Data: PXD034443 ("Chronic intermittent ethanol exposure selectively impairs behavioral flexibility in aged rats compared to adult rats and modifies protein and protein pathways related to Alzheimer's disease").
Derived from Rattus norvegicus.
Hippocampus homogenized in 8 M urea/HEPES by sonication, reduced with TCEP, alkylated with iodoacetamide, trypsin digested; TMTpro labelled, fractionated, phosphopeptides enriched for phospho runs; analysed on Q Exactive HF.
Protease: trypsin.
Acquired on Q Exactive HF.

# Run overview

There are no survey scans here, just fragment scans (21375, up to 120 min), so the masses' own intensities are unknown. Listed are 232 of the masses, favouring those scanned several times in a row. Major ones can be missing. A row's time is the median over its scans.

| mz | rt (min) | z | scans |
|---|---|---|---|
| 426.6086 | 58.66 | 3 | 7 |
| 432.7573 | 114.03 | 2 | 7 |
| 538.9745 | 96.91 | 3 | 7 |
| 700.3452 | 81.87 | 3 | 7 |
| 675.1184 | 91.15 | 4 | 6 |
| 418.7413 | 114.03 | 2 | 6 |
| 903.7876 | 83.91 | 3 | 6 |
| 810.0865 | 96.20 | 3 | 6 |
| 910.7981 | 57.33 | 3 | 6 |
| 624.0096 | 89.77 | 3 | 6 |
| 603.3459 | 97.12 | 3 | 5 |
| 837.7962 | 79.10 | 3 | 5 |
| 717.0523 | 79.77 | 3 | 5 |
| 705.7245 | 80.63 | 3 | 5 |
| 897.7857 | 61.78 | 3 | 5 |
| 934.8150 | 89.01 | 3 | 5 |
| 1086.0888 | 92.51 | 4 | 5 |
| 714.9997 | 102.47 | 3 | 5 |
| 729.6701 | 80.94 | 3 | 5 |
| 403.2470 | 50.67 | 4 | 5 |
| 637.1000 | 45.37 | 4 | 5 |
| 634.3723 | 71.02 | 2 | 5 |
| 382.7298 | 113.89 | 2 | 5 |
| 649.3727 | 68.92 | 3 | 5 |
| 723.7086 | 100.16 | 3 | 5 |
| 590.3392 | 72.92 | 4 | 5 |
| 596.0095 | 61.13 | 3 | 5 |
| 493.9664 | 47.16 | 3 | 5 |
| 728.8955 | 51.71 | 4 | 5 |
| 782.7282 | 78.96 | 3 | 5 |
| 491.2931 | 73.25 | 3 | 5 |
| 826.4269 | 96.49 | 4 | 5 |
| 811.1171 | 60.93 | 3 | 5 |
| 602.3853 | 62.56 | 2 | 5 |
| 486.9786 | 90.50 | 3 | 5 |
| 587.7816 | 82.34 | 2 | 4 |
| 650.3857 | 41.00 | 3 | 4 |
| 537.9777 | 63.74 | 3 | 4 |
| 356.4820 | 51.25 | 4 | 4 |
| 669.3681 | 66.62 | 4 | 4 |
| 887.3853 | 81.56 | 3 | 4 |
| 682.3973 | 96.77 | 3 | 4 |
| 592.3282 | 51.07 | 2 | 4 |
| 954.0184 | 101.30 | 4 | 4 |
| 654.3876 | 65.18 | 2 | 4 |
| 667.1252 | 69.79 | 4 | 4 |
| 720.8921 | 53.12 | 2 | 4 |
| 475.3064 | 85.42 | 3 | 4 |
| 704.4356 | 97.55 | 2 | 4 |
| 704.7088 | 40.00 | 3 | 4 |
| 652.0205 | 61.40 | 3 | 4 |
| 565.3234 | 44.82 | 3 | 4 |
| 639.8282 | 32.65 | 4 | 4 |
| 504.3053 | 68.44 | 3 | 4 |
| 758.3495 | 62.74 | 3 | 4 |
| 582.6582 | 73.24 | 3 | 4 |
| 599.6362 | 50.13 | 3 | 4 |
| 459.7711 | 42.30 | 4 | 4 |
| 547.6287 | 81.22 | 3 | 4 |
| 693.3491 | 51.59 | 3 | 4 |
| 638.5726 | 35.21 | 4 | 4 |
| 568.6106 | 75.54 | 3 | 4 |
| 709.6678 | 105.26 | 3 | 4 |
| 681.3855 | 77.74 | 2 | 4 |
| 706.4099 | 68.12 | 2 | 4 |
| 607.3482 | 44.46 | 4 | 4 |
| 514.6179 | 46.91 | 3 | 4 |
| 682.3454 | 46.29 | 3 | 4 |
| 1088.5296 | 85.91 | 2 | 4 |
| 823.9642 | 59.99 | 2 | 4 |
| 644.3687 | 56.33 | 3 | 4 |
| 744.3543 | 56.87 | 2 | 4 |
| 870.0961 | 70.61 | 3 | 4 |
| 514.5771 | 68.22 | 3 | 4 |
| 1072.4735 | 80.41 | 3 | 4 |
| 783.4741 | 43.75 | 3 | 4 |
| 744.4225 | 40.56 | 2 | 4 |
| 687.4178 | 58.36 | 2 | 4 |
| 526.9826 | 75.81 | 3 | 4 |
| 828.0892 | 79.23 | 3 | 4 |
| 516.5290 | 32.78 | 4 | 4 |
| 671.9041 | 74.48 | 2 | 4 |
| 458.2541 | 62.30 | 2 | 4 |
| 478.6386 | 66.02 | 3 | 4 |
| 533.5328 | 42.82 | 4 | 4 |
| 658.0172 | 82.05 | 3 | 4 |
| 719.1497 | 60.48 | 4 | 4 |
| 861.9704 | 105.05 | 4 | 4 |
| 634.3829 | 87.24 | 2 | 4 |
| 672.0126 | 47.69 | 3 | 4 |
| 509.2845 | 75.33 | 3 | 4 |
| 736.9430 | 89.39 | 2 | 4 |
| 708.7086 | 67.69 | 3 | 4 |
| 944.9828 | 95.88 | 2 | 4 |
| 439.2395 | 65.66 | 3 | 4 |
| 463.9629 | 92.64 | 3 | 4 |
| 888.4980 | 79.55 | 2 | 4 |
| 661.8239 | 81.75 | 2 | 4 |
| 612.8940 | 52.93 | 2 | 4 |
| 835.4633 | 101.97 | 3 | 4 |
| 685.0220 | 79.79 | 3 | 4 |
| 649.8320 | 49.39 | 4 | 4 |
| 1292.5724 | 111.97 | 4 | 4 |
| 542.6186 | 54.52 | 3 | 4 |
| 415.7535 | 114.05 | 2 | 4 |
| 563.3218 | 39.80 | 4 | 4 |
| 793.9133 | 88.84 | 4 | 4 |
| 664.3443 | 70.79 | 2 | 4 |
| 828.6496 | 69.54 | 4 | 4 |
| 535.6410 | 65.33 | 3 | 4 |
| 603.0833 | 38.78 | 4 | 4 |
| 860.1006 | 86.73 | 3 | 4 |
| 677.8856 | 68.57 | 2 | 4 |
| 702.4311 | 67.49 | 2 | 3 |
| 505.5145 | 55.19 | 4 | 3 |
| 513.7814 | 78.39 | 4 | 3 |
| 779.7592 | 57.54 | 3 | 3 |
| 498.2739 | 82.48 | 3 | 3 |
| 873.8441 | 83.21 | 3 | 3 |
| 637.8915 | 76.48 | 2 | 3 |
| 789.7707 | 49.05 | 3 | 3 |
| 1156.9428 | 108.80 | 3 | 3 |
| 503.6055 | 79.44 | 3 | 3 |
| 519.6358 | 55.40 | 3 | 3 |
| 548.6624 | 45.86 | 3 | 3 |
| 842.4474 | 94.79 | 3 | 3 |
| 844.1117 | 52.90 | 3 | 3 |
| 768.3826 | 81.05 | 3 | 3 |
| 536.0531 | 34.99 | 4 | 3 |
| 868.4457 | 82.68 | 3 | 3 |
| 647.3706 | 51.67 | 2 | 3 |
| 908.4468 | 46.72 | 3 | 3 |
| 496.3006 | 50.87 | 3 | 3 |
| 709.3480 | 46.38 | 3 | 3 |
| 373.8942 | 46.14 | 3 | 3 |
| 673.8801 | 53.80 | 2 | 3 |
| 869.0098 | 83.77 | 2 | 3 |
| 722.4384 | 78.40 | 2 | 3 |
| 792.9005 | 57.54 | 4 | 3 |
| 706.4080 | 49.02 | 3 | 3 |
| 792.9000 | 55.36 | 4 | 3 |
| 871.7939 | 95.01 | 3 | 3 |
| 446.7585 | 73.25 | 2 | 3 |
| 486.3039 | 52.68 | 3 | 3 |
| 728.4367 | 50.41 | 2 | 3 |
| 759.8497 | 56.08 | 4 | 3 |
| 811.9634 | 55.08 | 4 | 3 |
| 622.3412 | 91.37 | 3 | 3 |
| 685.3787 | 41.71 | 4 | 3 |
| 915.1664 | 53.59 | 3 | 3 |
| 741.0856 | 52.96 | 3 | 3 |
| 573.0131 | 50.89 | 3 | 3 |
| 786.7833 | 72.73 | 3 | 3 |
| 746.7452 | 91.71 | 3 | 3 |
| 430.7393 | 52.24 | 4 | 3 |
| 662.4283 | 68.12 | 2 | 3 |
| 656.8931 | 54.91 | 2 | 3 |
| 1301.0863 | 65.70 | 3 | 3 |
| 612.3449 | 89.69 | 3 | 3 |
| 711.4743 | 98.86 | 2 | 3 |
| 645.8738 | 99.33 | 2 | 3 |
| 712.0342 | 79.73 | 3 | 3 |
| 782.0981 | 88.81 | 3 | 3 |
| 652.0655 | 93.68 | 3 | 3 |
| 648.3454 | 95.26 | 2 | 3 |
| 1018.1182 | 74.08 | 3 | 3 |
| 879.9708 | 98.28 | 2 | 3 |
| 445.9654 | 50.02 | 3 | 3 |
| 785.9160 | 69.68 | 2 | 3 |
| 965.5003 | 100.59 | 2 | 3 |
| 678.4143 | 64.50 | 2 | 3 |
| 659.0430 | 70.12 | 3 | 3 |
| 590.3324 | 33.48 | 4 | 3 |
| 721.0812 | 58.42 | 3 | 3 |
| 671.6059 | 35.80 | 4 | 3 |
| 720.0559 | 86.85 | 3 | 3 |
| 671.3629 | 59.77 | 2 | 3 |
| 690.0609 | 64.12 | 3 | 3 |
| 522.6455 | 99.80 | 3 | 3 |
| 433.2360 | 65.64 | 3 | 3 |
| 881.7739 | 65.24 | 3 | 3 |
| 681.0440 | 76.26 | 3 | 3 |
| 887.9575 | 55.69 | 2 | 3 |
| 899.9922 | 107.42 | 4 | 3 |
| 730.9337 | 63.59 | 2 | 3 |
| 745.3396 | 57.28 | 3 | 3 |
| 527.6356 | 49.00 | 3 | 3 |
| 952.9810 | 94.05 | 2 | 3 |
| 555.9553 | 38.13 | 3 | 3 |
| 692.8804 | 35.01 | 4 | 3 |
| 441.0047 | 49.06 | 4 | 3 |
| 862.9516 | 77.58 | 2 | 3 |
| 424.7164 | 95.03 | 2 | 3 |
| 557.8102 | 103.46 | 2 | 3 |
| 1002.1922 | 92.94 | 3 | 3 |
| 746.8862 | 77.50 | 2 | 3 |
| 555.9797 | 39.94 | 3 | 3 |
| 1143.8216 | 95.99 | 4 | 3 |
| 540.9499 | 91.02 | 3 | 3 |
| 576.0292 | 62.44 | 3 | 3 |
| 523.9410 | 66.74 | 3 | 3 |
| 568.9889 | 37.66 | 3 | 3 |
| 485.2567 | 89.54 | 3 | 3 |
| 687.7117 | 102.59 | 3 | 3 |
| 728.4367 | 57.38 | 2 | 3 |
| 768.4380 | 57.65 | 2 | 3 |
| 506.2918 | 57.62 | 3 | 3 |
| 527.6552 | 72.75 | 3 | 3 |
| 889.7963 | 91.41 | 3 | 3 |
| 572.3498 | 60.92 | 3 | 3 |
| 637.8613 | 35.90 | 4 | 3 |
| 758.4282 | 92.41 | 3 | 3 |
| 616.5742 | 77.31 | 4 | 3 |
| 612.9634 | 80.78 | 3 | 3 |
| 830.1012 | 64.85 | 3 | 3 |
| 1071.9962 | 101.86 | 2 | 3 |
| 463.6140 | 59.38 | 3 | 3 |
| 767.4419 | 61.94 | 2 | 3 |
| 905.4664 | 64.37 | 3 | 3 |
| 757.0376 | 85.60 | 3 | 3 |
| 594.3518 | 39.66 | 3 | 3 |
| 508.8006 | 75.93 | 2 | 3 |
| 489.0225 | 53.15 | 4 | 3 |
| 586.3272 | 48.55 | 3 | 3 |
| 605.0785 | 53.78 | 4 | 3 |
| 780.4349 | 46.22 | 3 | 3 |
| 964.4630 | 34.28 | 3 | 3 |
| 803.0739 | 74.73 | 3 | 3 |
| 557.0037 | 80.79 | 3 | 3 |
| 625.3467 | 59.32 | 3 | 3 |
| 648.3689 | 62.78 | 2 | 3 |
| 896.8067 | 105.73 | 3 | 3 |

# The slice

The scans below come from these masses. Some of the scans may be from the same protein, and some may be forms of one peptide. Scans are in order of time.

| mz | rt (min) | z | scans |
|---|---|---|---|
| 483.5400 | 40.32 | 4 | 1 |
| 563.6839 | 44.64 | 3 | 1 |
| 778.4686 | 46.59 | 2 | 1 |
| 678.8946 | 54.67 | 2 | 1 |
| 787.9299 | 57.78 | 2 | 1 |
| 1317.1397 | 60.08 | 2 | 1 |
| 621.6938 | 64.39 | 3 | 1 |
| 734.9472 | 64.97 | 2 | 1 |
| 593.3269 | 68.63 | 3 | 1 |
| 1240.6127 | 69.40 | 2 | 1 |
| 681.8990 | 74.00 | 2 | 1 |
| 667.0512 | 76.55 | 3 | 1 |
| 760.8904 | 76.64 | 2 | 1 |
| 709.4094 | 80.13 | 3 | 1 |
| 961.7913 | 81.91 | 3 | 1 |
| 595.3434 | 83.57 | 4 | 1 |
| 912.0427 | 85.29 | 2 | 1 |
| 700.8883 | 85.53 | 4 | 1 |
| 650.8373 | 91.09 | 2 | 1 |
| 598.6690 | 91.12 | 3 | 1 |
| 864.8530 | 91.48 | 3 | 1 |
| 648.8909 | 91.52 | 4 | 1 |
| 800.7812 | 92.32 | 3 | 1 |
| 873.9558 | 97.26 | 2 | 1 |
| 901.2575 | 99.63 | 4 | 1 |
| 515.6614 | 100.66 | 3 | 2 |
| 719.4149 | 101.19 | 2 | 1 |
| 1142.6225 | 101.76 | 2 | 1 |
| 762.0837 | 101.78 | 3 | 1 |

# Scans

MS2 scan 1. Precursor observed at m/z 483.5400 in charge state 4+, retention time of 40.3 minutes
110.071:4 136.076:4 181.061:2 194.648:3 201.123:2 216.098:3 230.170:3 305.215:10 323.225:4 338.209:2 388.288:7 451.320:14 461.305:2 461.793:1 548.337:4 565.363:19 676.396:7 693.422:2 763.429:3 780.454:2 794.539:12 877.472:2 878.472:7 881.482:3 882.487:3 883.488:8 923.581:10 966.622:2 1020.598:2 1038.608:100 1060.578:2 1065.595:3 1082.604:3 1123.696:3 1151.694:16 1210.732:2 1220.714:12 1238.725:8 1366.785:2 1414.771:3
Best match: [TMTpro]-GK[TMTpro]EDISQNK[TMTpro], near certain, 99%
Peaks accounted for:
mz,ion
201.123,internal IS
216.098,internal SQ
305.215,intact tag
451.320,y1
548.337,y2-NH3
565.363,y2
676.396,y3-NH3
693.422,y3
763.429,y4-NH3
780.454,y4
794.539,b2
923.581,b3
1020.598,b4-H2O
1038.608,b4
1123.696,a5
1151.694,b5
1210.732,a6
1220.714,b6-H2O
1238.725,b6
1366.785,b7

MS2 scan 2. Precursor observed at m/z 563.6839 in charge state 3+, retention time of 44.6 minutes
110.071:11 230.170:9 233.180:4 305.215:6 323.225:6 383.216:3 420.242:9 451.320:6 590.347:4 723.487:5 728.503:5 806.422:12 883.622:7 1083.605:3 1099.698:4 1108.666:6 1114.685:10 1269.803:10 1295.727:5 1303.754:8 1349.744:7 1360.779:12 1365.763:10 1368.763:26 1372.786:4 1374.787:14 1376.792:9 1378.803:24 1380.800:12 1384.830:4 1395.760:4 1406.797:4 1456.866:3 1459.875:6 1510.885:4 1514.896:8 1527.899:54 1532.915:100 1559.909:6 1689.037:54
Best match: [TMTpro]-DGITDK[TMTpro]K[TMTpro], very likely, 90%
Peaks accounted for:
mz,ion
305.215,intact tag
420.242,b1
451.320,y1
590.347,b3
806.422,b5
883.622,y2
1099.698,y4
1269.803,y6
1689.037,precursor

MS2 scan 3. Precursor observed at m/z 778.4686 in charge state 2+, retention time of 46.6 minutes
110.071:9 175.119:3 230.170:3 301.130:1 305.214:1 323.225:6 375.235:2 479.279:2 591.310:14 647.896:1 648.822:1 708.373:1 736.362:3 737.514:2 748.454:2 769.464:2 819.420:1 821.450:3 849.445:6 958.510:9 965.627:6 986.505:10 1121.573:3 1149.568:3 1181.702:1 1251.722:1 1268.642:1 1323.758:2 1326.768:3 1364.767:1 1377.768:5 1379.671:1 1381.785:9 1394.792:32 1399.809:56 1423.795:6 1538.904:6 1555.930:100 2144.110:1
Best match: [TMTpro]-K[TMTpro]LDSELSR, very likely, 90%
Peaks accounted for:
mz,ion
175.119,y1
305.214,intact tag
375.235,y3
591.310,y5
647.896,b6^2
737.514,b1
769.464,precursor-H2O^2
819.420,y7
965.627,b3
1181.702,b5
1555.930,precursor

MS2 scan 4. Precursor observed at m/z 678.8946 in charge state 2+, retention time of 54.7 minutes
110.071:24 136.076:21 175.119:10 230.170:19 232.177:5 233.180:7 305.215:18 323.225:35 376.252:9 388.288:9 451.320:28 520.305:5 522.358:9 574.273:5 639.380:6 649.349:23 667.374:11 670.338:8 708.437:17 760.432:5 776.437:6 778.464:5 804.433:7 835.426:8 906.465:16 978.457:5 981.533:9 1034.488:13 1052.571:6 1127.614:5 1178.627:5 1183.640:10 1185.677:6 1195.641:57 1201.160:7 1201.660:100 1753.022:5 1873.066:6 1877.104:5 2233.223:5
Best match: [TMTpro]-ATGDWAK[TMTpro], very likely, 95%
Peaks accounted for:
mz,ion
305.215,intact tag
376.252,b1
451.320,y1
522.358,y2
649.349,b4
708.437,y3
835.426,b5
906.465,b6
981.533,y6

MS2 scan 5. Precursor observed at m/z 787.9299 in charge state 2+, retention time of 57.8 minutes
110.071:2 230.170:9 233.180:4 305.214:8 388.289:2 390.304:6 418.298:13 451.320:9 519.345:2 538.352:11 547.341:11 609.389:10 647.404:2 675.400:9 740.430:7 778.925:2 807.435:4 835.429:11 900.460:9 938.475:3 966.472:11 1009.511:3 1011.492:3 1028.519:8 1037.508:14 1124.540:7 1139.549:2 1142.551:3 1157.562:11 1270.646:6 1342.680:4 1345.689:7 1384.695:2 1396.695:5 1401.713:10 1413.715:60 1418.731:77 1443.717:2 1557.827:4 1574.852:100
Best match: [TMTpro]-LEQC[Carbamidomethyl]MASK[TMTpro], near certain, 99%
Peaks accounted for:
mz,ion
305.214,intact tag
390.304,a1
418.298,b1
451.320,y1
519.345,a2
538.352,y2
547.341,b2
609.389,y3
647.404,a3
675.400,b3
740.430,y4
778.925,precursor-H2O^2
807.435,a4
835.429,b4
900.460,y5
938.475,a5
966.472,b5
1009.511,a6
1011.492,y6-NH3
1028.519,y6
1037.508,b6
1124.540,b7
1139.549,y7-H2O
1157.562,y7
1574.852,precursor

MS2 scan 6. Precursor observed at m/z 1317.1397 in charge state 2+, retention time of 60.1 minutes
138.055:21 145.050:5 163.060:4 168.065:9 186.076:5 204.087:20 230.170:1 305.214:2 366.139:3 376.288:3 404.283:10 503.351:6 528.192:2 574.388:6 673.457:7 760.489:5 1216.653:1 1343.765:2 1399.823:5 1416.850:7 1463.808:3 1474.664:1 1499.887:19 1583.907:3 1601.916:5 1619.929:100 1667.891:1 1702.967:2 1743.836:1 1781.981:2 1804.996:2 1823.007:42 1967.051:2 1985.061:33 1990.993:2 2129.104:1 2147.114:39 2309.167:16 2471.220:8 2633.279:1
Best match: [TMTpro]-VVAVSPAN[Glycan:HexNAc2Hex5]ISR, very likely, 90%
Peaks accounted for:
mz,ion
138.055,oxonium HexNAc fragment
168.065,oxonium HexNAc-2H2O
186.076,oxonium HexNAc-H2O
204.087,oxonium HexNAc
305.214,intact tag
366.139,oxonium HexHexNAc
376.288,a1
404.283,b1
503.351,b2
528.192,oxonium Hex2HexNAc
574.388,b3
673.457,b4
760.489,b5
1416.850,Y0
1619.929,Y1
1823.007,Y2
1985.061,Y3
2147.114,Y4
2309.167,Y5
2633.279,precursor

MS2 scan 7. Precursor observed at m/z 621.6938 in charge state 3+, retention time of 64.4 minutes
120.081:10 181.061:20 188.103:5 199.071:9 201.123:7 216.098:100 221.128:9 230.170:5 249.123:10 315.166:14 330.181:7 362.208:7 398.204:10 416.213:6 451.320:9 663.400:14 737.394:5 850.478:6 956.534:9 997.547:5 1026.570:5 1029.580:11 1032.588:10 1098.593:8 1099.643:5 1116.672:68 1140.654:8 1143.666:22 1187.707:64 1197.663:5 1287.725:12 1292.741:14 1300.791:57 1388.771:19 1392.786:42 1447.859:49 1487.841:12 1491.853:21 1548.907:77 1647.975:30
Best match: SQVTFLAPVTRPDK[TMTpro], near certain, 99%
Peaks accounted for:
mz,ion
120.081,immonium F
188.103,a2
199.071,b2-NH3
201.123,internal VT
216.098,b2
221.128,internal TF-CO
249.123,internal TF
315.166,b3
362.208,internal TFL
398.204,b4-H2O
416.213,b4
451.320,y1
663.400,y3
1026.570,b10-H2O
1099.643,y7-NH3
1116.672,y7
1187.707,y8
1300.791,y9
1447.859,y10
1548.907,y11
1647.975,y12

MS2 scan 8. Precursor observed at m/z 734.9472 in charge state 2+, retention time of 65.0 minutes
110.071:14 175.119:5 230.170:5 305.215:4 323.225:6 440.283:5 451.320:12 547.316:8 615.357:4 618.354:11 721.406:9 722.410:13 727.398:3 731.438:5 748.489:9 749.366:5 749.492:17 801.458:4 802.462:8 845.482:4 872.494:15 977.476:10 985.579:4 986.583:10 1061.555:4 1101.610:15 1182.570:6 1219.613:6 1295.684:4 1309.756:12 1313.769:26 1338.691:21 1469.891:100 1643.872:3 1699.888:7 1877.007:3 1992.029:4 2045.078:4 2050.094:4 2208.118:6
Best match: [TMTpro]-STLDPSLK[TMTpro], toss-up, 45%; alternatively [TMTpro]-STLDPSIK[TMTpro], toss-up, 45%
Peaks accounted for (best match):
mz,ion
305.215,intact tag
451.320,y1
721.406,b4
748.489,y4

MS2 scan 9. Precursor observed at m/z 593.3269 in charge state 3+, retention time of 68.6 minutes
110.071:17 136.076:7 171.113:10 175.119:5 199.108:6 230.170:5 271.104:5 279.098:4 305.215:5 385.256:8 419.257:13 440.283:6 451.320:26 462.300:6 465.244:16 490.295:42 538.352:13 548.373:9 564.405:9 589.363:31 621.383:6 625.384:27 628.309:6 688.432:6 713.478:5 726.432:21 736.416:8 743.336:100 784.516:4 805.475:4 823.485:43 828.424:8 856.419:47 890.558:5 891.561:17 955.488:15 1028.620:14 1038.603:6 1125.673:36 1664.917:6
Best match: [TMTpro]-C[Carbamidomethyl]YDIVPTSSK[TMTpro], near certain, 99%
Peaks accounted for:
mz,ion
136.076,immonium Y
171.113,internal PT-CO
199.108,internal PT
279.098,internal YD
305.215,intact tag
451.320,y1
465.244,b1
538.352,y2
625.384,y3
628.309,b2
726.432,y4
743.336,b3
805.475,y5-H2O
823.485,y5
828.424,a4
856.419,b4
955.488,b5
Probable co-eluting peptide: [TMTpro]-NAVVQGLEQPHGLVVHPLR, 4+, precursor 592.59. Ions: y1 175.119, y3 385.256, b2 490.295, b3 589.363, y5 621.383, b4 688.432, y8 890.558

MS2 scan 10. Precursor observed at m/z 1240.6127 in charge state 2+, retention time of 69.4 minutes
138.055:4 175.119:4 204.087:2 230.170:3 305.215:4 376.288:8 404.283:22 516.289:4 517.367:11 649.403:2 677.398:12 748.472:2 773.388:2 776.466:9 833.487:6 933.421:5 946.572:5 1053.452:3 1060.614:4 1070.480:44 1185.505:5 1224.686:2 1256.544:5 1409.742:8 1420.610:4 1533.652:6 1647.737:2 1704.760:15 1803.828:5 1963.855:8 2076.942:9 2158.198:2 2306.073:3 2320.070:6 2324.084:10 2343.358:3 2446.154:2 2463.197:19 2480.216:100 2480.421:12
Best match: [TMTpro]-VIC[Carbamidomethyl]VGLNYADHC[Carbamidomethyl]QEQNVR selected as M+1, near certain, 99%
Peaks accounted for:
mz,ion
175.119,y1
305.215,intact tag
376.288,a1
404.283,b1
516.289,y4
517.367,b2
649.403,a3
677.398,b3
748.472,a4
773.388,y6
776.466,b4
833.487,b5
933.421,y7
946.572,b6
1053.452,y8-NH3
1060.614,b7
1070.480,y8
1185.505,y9
1256.544,y10
1409.742,b10
1533.652,y12

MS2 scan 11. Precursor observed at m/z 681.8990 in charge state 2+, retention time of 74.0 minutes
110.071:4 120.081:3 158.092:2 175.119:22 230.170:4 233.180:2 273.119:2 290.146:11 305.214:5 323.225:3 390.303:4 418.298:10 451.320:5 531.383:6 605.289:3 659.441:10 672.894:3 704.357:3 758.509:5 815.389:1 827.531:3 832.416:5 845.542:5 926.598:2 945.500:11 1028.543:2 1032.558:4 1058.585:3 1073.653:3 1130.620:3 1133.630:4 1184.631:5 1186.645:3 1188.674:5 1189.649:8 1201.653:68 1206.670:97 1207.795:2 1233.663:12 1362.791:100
Best match: [TMTpro]-LLQVSVEDR, near certain, 99%
Peaks accounted for:
mz,ion
158.092,y1-NH3
175.119,y1
273.119,y2-NH3
290.146,y2
305.214,intact tag
390.303,a1
418.298,b1
531.383,b2
605.289,y5
659.441,b3
672.894,precursor-H2O^2
704.357,y6
758.509,b4
815.389,y7-NH3
827.531,b5-H2O
832.416,y7
845.542,b5
926.598,b6-H2O
945.500,y8
1073.653,b7
1188.674,b8
1362.791,precursor

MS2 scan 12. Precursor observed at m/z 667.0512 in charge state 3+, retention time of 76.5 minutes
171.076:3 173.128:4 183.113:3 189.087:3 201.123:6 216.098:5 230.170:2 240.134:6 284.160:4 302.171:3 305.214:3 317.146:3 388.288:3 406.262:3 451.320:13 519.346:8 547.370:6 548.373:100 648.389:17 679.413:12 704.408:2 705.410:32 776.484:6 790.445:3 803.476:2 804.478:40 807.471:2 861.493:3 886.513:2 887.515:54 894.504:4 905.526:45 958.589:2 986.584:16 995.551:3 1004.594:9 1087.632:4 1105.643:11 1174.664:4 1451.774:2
Best match: [TMTpro]-TIEGVTVTSQMPK[TMTpro], near certain, 99%
Peaks accounted for:
mz,ion
171.076,internal TS-H2O
173.128,internal VT-CO
183.113,internal VT-H2O
189.087,internal TS
201.123,internal VT
216.098,internal SQ
284.160,internal TVT-H2O
302.171,internal TVT
305.214,intact tag
317.146,internal TSQ
406.262,b1
451.320,y1
519.346,b2
548.373,y2
648.389,b3
679.413,y3
705.410,b4
776.484,a5
790.445,y4-NH3
804.478,b5
807.471,y4
887.515,b6-H2O
894.504,y5
905.526,b6
986.584,b7-H2O
995.551,y6
1004.594,b7
1087.632,b8-H2O
1105.643,b8
1174.664,b9-H2O
1451.774,b11

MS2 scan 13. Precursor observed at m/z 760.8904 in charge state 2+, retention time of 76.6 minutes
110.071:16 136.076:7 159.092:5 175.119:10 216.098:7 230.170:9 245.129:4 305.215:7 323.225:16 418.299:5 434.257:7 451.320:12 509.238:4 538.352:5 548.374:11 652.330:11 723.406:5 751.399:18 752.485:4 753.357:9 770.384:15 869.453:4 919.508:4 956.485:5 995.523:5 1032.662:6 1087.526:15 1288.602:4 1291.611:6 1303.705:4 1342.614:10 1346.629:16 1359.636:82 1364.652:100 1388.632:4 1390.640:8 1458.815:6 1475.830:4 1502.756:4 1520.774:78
Best match: [TMTpro]-EMSVPFYTSR, near certain, 99%
Peaks accounted for:
mz,ion
136.076,immonium Y
175.119,y1
305.215,intact tag
434.257,b1
509.238,y4-NH3
652.330,b3
723.406,a4
751.399,b4
753.357,y6-NH3
770.384,y6
869.453,y7
956.485,y8
995.523,b6
1087.526,y9
1520.774,precursor

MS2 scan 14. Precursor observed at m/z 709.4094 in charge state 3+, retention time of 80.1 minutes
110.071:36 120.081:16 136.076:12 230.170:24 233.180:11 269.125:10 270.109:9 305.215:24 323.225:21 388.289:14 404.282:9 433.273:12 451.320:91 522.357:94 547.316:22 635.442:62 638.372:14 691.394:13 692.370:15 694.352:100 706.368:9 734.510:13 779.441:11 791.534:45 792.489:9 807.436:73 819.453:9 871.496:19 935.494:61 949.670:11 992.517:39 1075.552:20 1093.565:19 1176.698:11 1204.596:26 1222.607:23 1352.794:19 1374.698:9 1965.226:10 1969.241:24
Best match: [TMTpro]-QNM[Oxidation]LQGTEIGVLAK[TMTpro], near certain, 99%
Peaks accounted for:
mz,ion
305.215,intact tag
433.273,b1
451.320,y1
522.357,y2
547.316,b2
635.442,y3
694.352,b3
734.510,y4
779.441,a4
791.534,y5
807.436,b4
871.496,b5-CH4SO
935.494,b5
992.517,b6
1075.552,b7-H2O
1093.565,b7
1204.596,b8-H2O
1222.607,b8
1374.698,b10-H2O

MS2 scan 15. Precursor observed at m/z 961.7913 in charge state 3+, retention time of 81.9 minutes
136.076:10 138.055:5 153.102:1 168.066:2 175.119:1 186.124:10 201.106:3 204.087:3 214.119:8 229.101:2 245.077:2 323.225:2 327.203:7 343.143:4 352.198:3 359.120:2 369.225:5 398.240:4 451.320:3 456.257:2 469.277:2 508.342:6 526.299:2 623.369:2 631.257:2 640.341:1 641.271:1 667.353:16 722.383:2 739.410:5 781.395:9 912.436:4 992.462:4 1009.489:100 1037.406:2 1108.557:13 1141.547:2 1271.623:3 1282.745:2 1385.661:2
Best match: NVLAAGNVSGEELDENYVPMNPNSPPR, near certain, 99%
Peaks accounted for:
mz,ion
136.076,immonium Y
175.119,y1
186.124,a2
201.106,internal PM-CO
214.119,b2
229.101,internal PM
245.077,internal DE
327.203,b3
343.143,internal PMN
352.198,y3-NH3
359.120,internal DEN
369.225,y3
398.240,b4
456.257,y4
469.277,b5
526.299,b6
640.341,b7
641.271,internal PMNPNS
667.353,y6
722.383,b8-NH3
739.410,b8
781.395,y7
912.436,y8
992.462,y9-NH3
1009.489,y9
1108.557,y10
1141.547,b12
1271.623,y11
1385.661,y12

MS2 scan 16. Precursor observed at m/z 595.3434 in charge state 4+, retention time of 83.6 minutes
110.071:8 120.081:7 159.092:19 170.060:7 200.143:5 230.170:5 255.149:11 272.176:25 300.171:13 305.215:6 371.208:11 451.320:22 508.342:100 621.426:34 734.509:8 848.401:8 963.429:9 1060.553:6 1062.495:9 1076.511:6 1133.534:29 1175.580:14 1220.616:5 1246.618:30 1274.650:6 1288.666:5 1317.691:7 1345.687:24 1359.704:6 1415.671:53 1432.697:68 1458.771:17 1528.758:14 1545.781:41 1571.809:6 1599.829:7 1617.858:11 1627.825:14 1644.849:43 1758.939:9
Best match: WLAVDHENVRPDIVLLGK[TMTpro], near certain, 99%
Peaks accounted for:
mz,ion
110.071,immonium H
159.092,immonium W
272.176,a2
300.171,b2
305.215,intact tag
371.208,b3
451.320,y1
508.342,y2
621.426,y3
734.509,y4
1220.616,b10
1415.671,b12-NH3
1432.697,b12
1528.758,b13-NH3
1545.781,b13
1627.825,b14-NH3
1644.849,b14

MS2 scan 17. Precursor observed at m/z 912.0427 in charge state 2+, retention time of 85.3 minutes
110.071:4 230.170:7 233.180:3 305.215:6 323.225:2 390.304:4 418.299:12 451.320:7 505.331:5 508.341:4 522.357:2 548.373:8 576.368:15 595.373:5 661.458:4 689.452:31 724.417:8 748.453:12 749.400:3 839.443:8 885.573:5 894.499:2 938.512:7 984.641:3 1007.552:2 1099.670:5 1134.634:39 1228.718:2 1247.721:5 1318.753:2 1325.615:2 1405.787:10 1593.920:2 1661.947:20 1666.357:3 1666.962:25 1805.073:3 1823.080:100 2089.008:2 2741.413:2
Best match: [TMTpro]-ISALPVVDESGK[TMTpro], near certain, 99%
Peaks accounted for:
mz,ion
305.215,intact tag
390.304,a1
418.299,b1
451.320,y1
505.331,b2
508.341,y2
548.373,a3
576.368,b3
595.373,y3
661.458,a4
689.452,b4
724.417,y4
839.443,y5
885.573,b6
938.512,y6
984.641,b7
1099.670,b8
1134.634,y8
1228.718,b9
1247.721,y9
1318.753,y10
1405.787,y11
1823.080,precursor

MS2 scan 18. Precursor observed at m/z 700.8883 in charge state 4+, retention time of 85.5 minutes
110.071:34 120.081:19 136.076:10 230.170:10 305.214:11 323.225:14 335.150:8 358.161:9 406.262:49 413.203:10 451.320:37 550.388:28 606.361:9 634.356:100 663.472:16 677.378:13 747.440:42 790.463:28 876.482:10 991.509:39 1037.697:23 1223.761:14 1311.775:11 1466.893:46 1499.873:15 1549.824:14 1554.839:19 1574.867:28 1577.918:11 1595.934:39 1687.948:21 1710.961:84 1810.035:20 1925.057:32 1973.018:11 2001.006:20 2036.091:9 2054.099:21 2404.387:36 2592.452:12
Best match: [TMTpro]-TPMLEDVDEGGIRPWHLVK[TMTpro], near certain, 99%
Peaks accounted for:
mz,ion
110.071,immonium H
305.214,intact tag
358.161,internal LED
406.262,b1
451.320,y1
550.388,y2
606.361,a3
634.356,b3
663.472,y3
747.440,b4
876.482,b5
991.509,b6
1466.893,y10
1577.918,y11-H2O
1595.934,y11
1710.961,y12
1810.035,y13
1925.057,y14
1973.018,a15
2001.006,b15
2036.091,y15-H2O
2054.099,y15

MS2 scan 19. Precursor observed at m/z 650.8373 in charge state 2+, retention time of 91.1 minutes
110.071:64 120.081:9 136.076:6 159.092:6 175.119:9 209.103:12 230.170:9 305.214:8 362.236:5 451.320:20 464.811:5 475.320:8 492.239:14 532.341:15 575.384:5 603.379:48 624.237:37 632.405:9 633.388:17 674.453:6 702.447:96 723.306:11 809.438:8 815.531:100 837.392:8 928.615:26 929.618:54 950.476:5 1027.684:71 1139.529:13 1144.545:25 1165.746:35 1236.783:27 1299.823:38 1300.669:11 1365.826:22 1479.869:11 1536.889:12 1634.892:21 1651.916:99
Best match: [TMTpro]-EFIDWMR, likely, 80%
Peaks accounted for:
mz,ion
120.081,immonium F
159.092,immonium W
175.119,y1
305.214,intact tag
492.239,y3
809.438,b4
1300.669,precursor

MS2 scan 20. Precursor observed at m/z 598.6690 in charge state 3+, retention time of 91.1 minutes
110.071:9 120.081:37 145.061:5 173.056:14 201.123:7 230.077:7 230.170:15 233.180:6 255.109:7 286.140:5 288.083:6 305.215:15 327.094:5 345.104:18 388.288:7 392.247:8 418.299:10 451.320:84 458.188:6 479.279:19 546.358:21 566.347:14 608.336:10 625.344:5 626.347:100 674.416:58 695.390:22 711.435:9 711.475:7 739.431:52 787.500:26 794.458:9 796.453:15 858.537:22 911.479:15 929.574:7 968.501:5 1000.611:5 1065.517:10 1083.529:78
Best match: [TMTpro]-SSFIGDGDIFK[TMTpro], near certain, 99%
Peaks accounted for:
mz,ion
120.081,immonium F
145.061,internal GD-CO
173.056,internal GD
230.077,internal GDG
286.140,internal IGD
288.083,internal DGD
305.215,intact tag
345.104,internal GDGD
392.247,b1
451.320,y1
479.279,b2
608.336,b3-H2O
626.347,b3
711.435,a4
711.475,y3
739.431,b4
796.453,b5
911.479,b6
968.501,b7
1065.517,b8-H2O
1083.529,b8

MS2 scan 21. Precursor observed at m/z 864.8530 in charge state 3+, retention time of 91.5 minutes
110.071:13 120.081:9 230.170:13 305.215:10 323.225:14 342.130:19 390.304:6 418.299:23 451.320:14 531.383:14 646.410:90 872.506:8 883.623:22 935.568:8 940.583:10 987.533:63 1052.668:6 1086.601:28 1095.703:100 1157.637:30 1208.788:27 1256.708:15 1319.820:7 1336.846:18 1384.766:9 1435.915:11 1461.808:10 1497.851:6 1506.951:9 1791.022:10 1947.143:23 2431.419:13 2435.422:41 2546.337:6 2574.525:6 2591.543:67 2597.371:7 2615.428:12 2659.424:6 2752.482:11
Best match: [TMTpro]-LLDPEDVAVQLPDK[TMTpro]K[TMTpro], near certain, 99%
Peaks accounted for:
mz,ion
305.215,intact tag
342.130,internal DPE
390.304,a1
418.299,b1
451.320,y1
531.383,b2
646.410,b3
872.506,b5
883.623,y2
987.533,b6
1086.601,b7
1095.703,y4
1157.637,b8
1208.788,y5
1256.708,b9
1319.820,y6-NH3
1336.846,y6
1384.766,b10
1435.915,y7
1497.851,b11
1506.951,y8
1947.143,y12

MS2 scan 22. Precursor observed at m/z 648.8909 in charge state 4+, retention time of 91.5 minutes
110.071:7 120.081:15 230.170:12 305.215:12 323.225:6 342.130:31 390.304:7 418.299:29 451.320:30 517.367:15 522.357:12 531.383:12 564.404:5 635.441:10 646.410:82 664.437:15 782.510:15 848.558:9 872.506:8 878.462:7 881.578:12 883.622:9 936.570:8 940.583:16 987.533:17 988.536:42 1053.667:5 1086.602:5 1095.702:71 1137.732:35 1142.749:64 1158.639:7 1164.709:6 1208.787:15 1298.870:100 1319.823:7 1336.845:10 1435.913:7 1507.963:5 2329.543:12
Same neutral mass as scan 21, at another charge and at about the same time. Recurring here: scan 21's b6, b7, y1, y2, y4, y5, y6 and y7.
Best match: [TMTpro]-LLDPEDVAVQLPDK[TMTpro]K[TMTpro], near certain, 99%
Peaks accounted for:
mz,ion
305.215,intact tag
342.130,internal DPE
390.304,a1
418.299,b1
451.320,y1
531.383,b2
646.410,b3
872.506,b5
883.622,y2
987.533,b6
1086.602,b7
1095.702,y4
1208.787,y5
1319.823,y6-NH3
1336.845,y6
1435.913,y7

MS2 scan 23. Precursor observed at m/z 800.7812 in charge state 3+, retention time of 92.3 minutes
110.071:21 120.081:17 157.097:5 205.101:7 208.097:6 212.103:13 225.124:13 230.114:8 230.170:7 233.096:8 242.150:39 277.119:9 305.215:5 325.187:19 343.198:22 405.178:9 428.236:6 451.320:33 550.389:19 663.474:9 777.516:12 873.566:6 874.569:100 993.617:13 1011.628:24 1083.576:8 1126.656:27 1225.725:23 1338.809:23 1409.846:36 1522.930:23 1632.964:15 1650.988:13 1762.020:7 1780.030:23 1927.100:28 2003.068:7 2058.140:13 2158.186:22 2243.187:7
Best match: IQTMFEQLALVDHPNIVK[TMTpro], near certain, 99%
Peaks accounted for:
mz,ion
110.071,immonium H
120.081,immonium F
205.101,internal TM-CO
212.103,internal PN
225.124,b2-NH3
230.114,internal QT
233.096,internal TM
242.150,b2
277.119,internal FE
305.215,intact tag
325.187,b3-H2O
343.198,b3
405.178,internal FEQ
451.320,y1
550.389,y2
663.474,y3
777.516,y4
874.569,y5
1011.628,y6
1126.656,y7
1225.725,y8
1338.809,y9
1409.846,y10
1522.930,y11
1632.964,y12-H2O
1650.988,y12
1762.020,y13-H2O
1780.030,y13
1927.100,y14
2058.140,y15

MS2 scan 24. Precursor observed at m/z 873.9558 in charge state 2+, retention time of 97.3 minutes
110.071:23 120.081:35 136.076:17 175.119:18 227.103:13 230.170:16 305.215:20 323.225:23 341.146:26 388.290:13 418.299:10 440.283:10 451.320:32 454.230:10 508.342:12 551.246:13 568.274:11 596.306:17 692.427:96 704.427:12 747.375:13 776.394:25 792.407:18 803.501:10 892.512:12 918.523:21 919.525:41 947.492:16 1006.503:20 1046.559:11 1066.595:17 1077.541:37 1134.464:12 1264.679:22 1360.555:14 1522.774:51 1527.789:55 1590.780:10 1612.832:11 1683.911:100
Best match: [TMTpro]-DSVGEPLYM[Oxidation]LFR, toss-up, 60%
Peaks accounted for:
mz,ion
120.081,immonium F
136.076,immonium Y
175.119,y1
305.215,intact tag
792.407,b5

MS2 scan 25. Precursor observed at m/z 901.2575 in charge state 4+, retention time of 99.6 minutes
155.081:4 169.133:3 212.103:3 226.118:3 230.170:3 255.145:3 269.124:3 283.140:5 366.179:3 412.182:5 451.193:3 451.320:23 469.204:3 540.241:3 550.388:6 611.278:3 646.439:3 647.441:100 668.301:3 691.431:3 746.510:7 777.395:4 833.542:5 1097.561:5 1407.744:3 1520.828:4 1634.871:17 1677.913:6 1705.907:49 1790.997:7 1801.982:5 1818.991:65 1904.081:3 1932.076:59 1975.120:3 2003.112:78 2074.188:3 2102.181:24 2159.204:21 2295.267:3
Best match: [TMTpro]-EDVEYRPLTLNALLAVGPGAGEAQSVPVK[TMTpro], near certain, 99%
Peaks accounted for:
mz,ion
155.081,internal GP
212.103,internal GPG
226.118,internal PGA
283.140,internal GPGA
412.182,internal PGAGE
451.320,y1
550.388,y2
647.441,y3
746.510,y4
777.395,b4
833.542,y5
1407.744,b9
1520.828,b10
1634.871,b11
1677.913,a12
1705.907,b12
1790.997,a13
1818.991,b13
1904.081,a14
1932.076,b14
1975.120,a15
2003.112,b15
2074.188,a16
2102.181,b16
2159.204,b17
2295.267,b19-H2O

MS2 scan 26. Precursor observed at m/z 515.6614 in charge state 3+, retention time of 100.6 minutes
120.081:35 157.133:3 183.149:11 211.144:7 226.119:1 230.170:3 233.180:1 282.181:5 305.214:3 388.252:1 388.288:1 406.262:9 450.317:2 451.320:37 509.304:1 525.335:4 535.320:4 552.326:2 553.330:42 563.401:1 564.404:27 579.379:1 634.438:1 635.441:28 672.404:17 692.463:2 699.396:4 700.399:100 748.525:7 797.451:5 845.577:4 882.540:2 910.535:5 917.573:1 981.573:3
Best match: [TMTpro]-TFFPLALK[TMTpro], near certain, 99%
Peaks accounted for:
mz,ion
120.081,immonium F
183.149,internal PL-CO
211.144,internal PL
282.181,internal PLA
305.214,intact tag
406.262,b1
451.320,y1
525.335,a2
535.320,b2-H2O
553.330,b2
564.404,y2
635.441,y3
672.404,a3
700.399,b3
748.525,y4
797.451,b4
845.577,y5
882.540,a5
910.535,b5
981.573,b6

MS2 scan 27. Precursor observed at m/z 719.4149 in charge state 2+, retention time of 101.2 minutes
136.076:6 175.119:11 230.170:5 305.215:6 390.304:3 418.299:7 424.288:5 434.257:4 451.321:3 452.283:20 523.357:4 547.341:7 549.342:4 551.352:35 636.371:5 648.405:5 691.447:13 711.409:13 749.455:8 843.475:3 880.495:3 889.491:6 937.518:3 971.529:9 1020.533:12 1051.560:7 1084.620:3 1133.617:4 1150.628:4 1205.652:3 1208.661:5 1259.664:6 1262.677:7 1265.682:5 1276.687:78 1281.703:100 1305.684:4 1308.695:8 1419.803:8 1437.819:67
Best match: [TMTpro]-LMSIMGNVLR, very likely, 90%
Peaks accounted for:
mz,ion
175.119,y1
305.215,intact tag
390.304,a1
418.299,b1
549.342,b2
636.371,b3
749.455,b4
880.495,b5
889.491,y8
937.518,b6
1020.533,y9
1051.560,b7
1150.628,b8
1437.819,precursor

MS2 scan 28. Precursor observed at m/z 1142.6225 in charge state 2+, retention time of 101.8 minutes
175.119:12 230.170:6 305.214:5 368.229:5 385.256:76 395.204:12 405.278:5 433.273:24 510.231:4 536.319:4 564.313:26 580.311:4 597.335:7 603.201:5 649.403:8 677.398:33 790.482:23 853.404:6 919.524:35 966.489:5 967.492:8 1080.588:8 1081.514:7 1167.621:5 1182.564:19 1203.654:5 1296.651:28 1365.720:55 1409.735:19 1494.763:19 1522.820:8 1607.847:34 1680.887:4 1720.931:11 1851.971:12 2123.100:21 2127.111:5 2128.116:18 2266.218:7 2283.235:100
Best match: [TMTpro]-QMIIEPTSPC[Carbamidomethyl]LLPDPLR, near certain, 99%
Peaks accounted for:
mz,ion
175.119,y1
305.214,intact tag
368.229,y3-NH3
385.256,y3
405.278,a1
433.273,b1
536.319,a2
564.313,b2
580.311,y5-NH3
597.335,y5
649.403,a3
677.398,b3
790.482,b4
919.524,b5
1080.588,y9
1167.621,y10
1365.720,y12
1494.763,y13
1607.847,y14
1720.931,y15
1851.971,y16

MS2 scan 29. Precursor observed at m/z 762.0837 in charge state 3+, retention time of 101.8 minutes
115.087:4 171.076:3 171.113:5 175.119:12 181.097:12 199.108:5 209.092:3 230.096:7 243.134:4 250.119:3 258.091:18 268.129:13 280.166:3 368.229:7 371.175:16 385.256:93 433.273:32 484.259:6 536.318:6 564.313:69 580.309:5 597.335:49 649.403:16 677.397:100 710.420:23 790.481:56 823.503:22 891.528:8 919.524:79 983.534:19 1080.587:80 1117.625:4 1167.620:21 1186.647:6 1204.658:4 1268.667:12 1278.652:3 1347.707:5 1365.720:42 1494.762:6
The same neutral mass as scan 28, at another charge and at about the same time. Shared peaks include that scan's b5, y1, y3, y5, y9, y10, y12 and y13.
Best match: [TMTpro]-QMIIEPTSPC[Carbamidomethyl]LLPDPLR, near certain, 99%
Peaks accounted for:
mz,ion
171.113,internal PT-CO
175.119,y1
181.097,internal PT-H2O
199.108,internal PT
230.096,internal PC[Carbamidomethyl]-CO
243.134,internal IE
258.091,internal PC[Carbamidomethyl]
368.229,y3-NH3
371.175,internal PC[Carbamidomethyl]L
385.256,y3
433.273,b1
484.259,internal PC[Carbamidomethyl]LL
536.318,a2
564.313,b2
580.309,y5-NH3
597.335,y5
649.403,a3
677.397,b3
710.420,y6
790.481,b4
823.503,y7
891.528,a5
919.524,b5
983.534,y8
1080.587,y9
1117.625,b7
1167.620,y10
1186.647,b8-H2O
1204.658,b8
1268.667,y11
1347.707,y12-H2O
1365.720,y12
1494.762,y13

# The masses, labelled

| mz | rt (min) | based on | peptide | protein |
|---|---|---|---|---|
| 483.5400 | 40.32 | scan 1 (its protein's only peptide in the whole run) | [TMTpro]-GK[TMTpro]EDISQNK[TMTpro] | Osbpl8 (rests on one peptide) |
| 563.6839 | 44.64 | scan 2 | [TMTpro]-DGITDK[TMTpro]K[TMTpro] | Adgrb1 |
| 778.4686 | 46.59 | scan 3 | [TMTpro]-K[TMTpro]LDSELSR | Adgrb1 |
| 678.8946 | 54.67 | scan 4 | [TMTpro]-ATGDWAK[TMTpro] | Adgrb1 |
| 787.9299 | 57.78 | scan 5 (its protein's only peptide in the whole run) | [TMTpro]-LEQC[Carbamidomethyl]MASK[TMTpro] | Exoc4 (rests on one peptide) |
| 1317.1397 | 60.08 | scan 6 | [TMTpro]-VVAVSPAN[Glycan:HexNAc2Hex5]ISR | Plxnb1 |
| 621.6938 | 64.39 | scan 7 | SQVTFLAPVTRPDK[TMTpro] | Fahd2a |
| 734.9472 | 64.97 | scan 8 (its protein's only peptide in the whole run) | [TMTpro]-STLDPSLK[TMTpro] (I or L uncertain) | Ccdc134 (or a close relative) (rests on one peptide) |
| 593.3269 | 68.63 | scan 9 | [TMTpro]-C[Carbamidomethyl]YDIVPTSSK[TMTpro] | Prkag2 |
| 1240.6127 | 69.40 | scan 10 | [TMTpro]-VIC[Carbamidomethyl]VGLNYADHC[Carbamidomethyl]QEQNVR selected as M+1 | Fahd2a |
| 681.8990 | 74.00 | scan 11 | [TMTpro]-LLQVSVEDR | Utrn |
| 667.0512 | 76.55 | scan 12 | [TMTpro]-TIEGVTVTSQMPK[TMTpro] | Ap3m2 |
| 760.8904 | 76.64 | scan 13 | [TMTpro]-EMSVPFYTSR | Gfod1 |
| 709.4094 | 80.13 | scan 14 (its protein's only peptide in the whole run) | [TMTpro]-QNM[Oxidation]LQGTEIGVLAK[TMTpro] | Ak3 (rests on one peptide) |
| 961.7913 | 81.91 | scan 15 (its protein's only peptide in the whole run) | NVLAAGNVSGEELDENYVPMNPNSPPR | Gab1 (rests on one peptide) |
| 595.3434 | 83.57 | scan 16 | WLAVDHENVRPDIVLLGK[TMTpro] | Oat |
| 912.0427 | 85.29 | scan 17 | [TMTpro]-ISALPVVDESGK[TMTpro] | Prkag2 |
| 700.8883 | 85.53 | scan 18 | [TMTpro]-TPMLEDVDEGGIRPWHLVK[TMTpro] | Plxnb1 |
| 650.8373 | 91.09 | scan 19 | [TMTpro]-EFIDWMR (uncertain) | Utrn, if the peptide is right |
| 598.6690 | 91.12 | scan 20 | [TMTpro]-SSFIGDGDIFK[TMTpro] | Adgrb1 |
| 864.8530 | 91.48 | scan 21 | [TMTpro]-LLDPEDVAVQLPDK[TMTpro]K[TMTpro] | Utrn |
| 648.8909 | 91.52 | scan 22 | [TMTpro]-LLDPEDVAVQLPDK[TMTpro]K[TMTpro] | Utrn |
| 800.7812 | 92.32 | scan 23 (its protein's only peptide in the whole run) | IQTMFEQLALVDHPNIVK[TMTpro] | Nrbp2 (rests on one peptide) |
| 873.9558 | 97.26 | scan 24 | [TMTpro]-DSVGEPLYM[Oxidation]LFR (uncertain) | Plxnb1, if the peptide is right |
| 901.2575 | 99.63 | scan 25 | [TMTpro]-EDVEYRPLTLNALLAVGPGAGEAQSVPVK[TMTpro] | Plxnb1 |
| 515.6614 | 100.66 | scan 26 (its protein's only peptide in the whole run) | [TMTpro]-TFFPLALK[TMTpro] | Zc2hc1a (rests on one peptide) |
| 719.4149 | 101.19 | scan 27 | [TMTpro]-LMSIMGNVLR | Gfod1 |
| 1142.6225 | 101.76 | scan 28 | [TMTpro]-QMIIEPTSPC[Carbamidomethyl]LLPDPLR | Timm50 |
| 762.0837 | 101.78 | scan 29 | [TMTpro]-QMIIEPTSPC[Carbamidomethyl]LLPDPLR | Timm50 |

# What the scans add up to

- Scans 2, 3, 4 and 20: 4 peptides of Adhesion G protein-coupled receptor B1 (Adgrb1, C0HL12). These scans cover residues 789-795, 1117-1123 and 1311-1329 of its 1577 residues.
- Scans 6, 18 and 25: 3 peptides of Plexin-B1 (Plxnb1, D3ZDX5). These scans cover residues 536-546, 1728-1756 and 1856-1874 of its 2121 residues. Scan 24 may belong here too.
- Scans 7 and 10: 2 peptides of Oxaloacetate tautomerase Fahd2a, mitochondrial (Fahd2a, B2RYW9). These scans cover residues 94-125 of its 313 residues.
- Scans 9 and 17: 2 peptides of Protein kinase AMP-activated non-catalytic subunit gamma 2 (Prkag2, A0A140UHX4). These scans cover residues 268-277 and 455-466 of its 567 residues.
- Scans 11, 21 and 22: 2 peptides of Utrophin (Utrn, G3V7L1). These scans cover residues 227-241 and 2770-2778 of its 3419 residues. Scan 19 may belong here too.
- Scans 13 and 27: 2 peptides of Gfo/Idh/MocA-like oxidoreductase domain containing 1 (Gfod1, A0ABK0L8X2). These scans cover residues 45-54 and 114-123 of its 390 residues.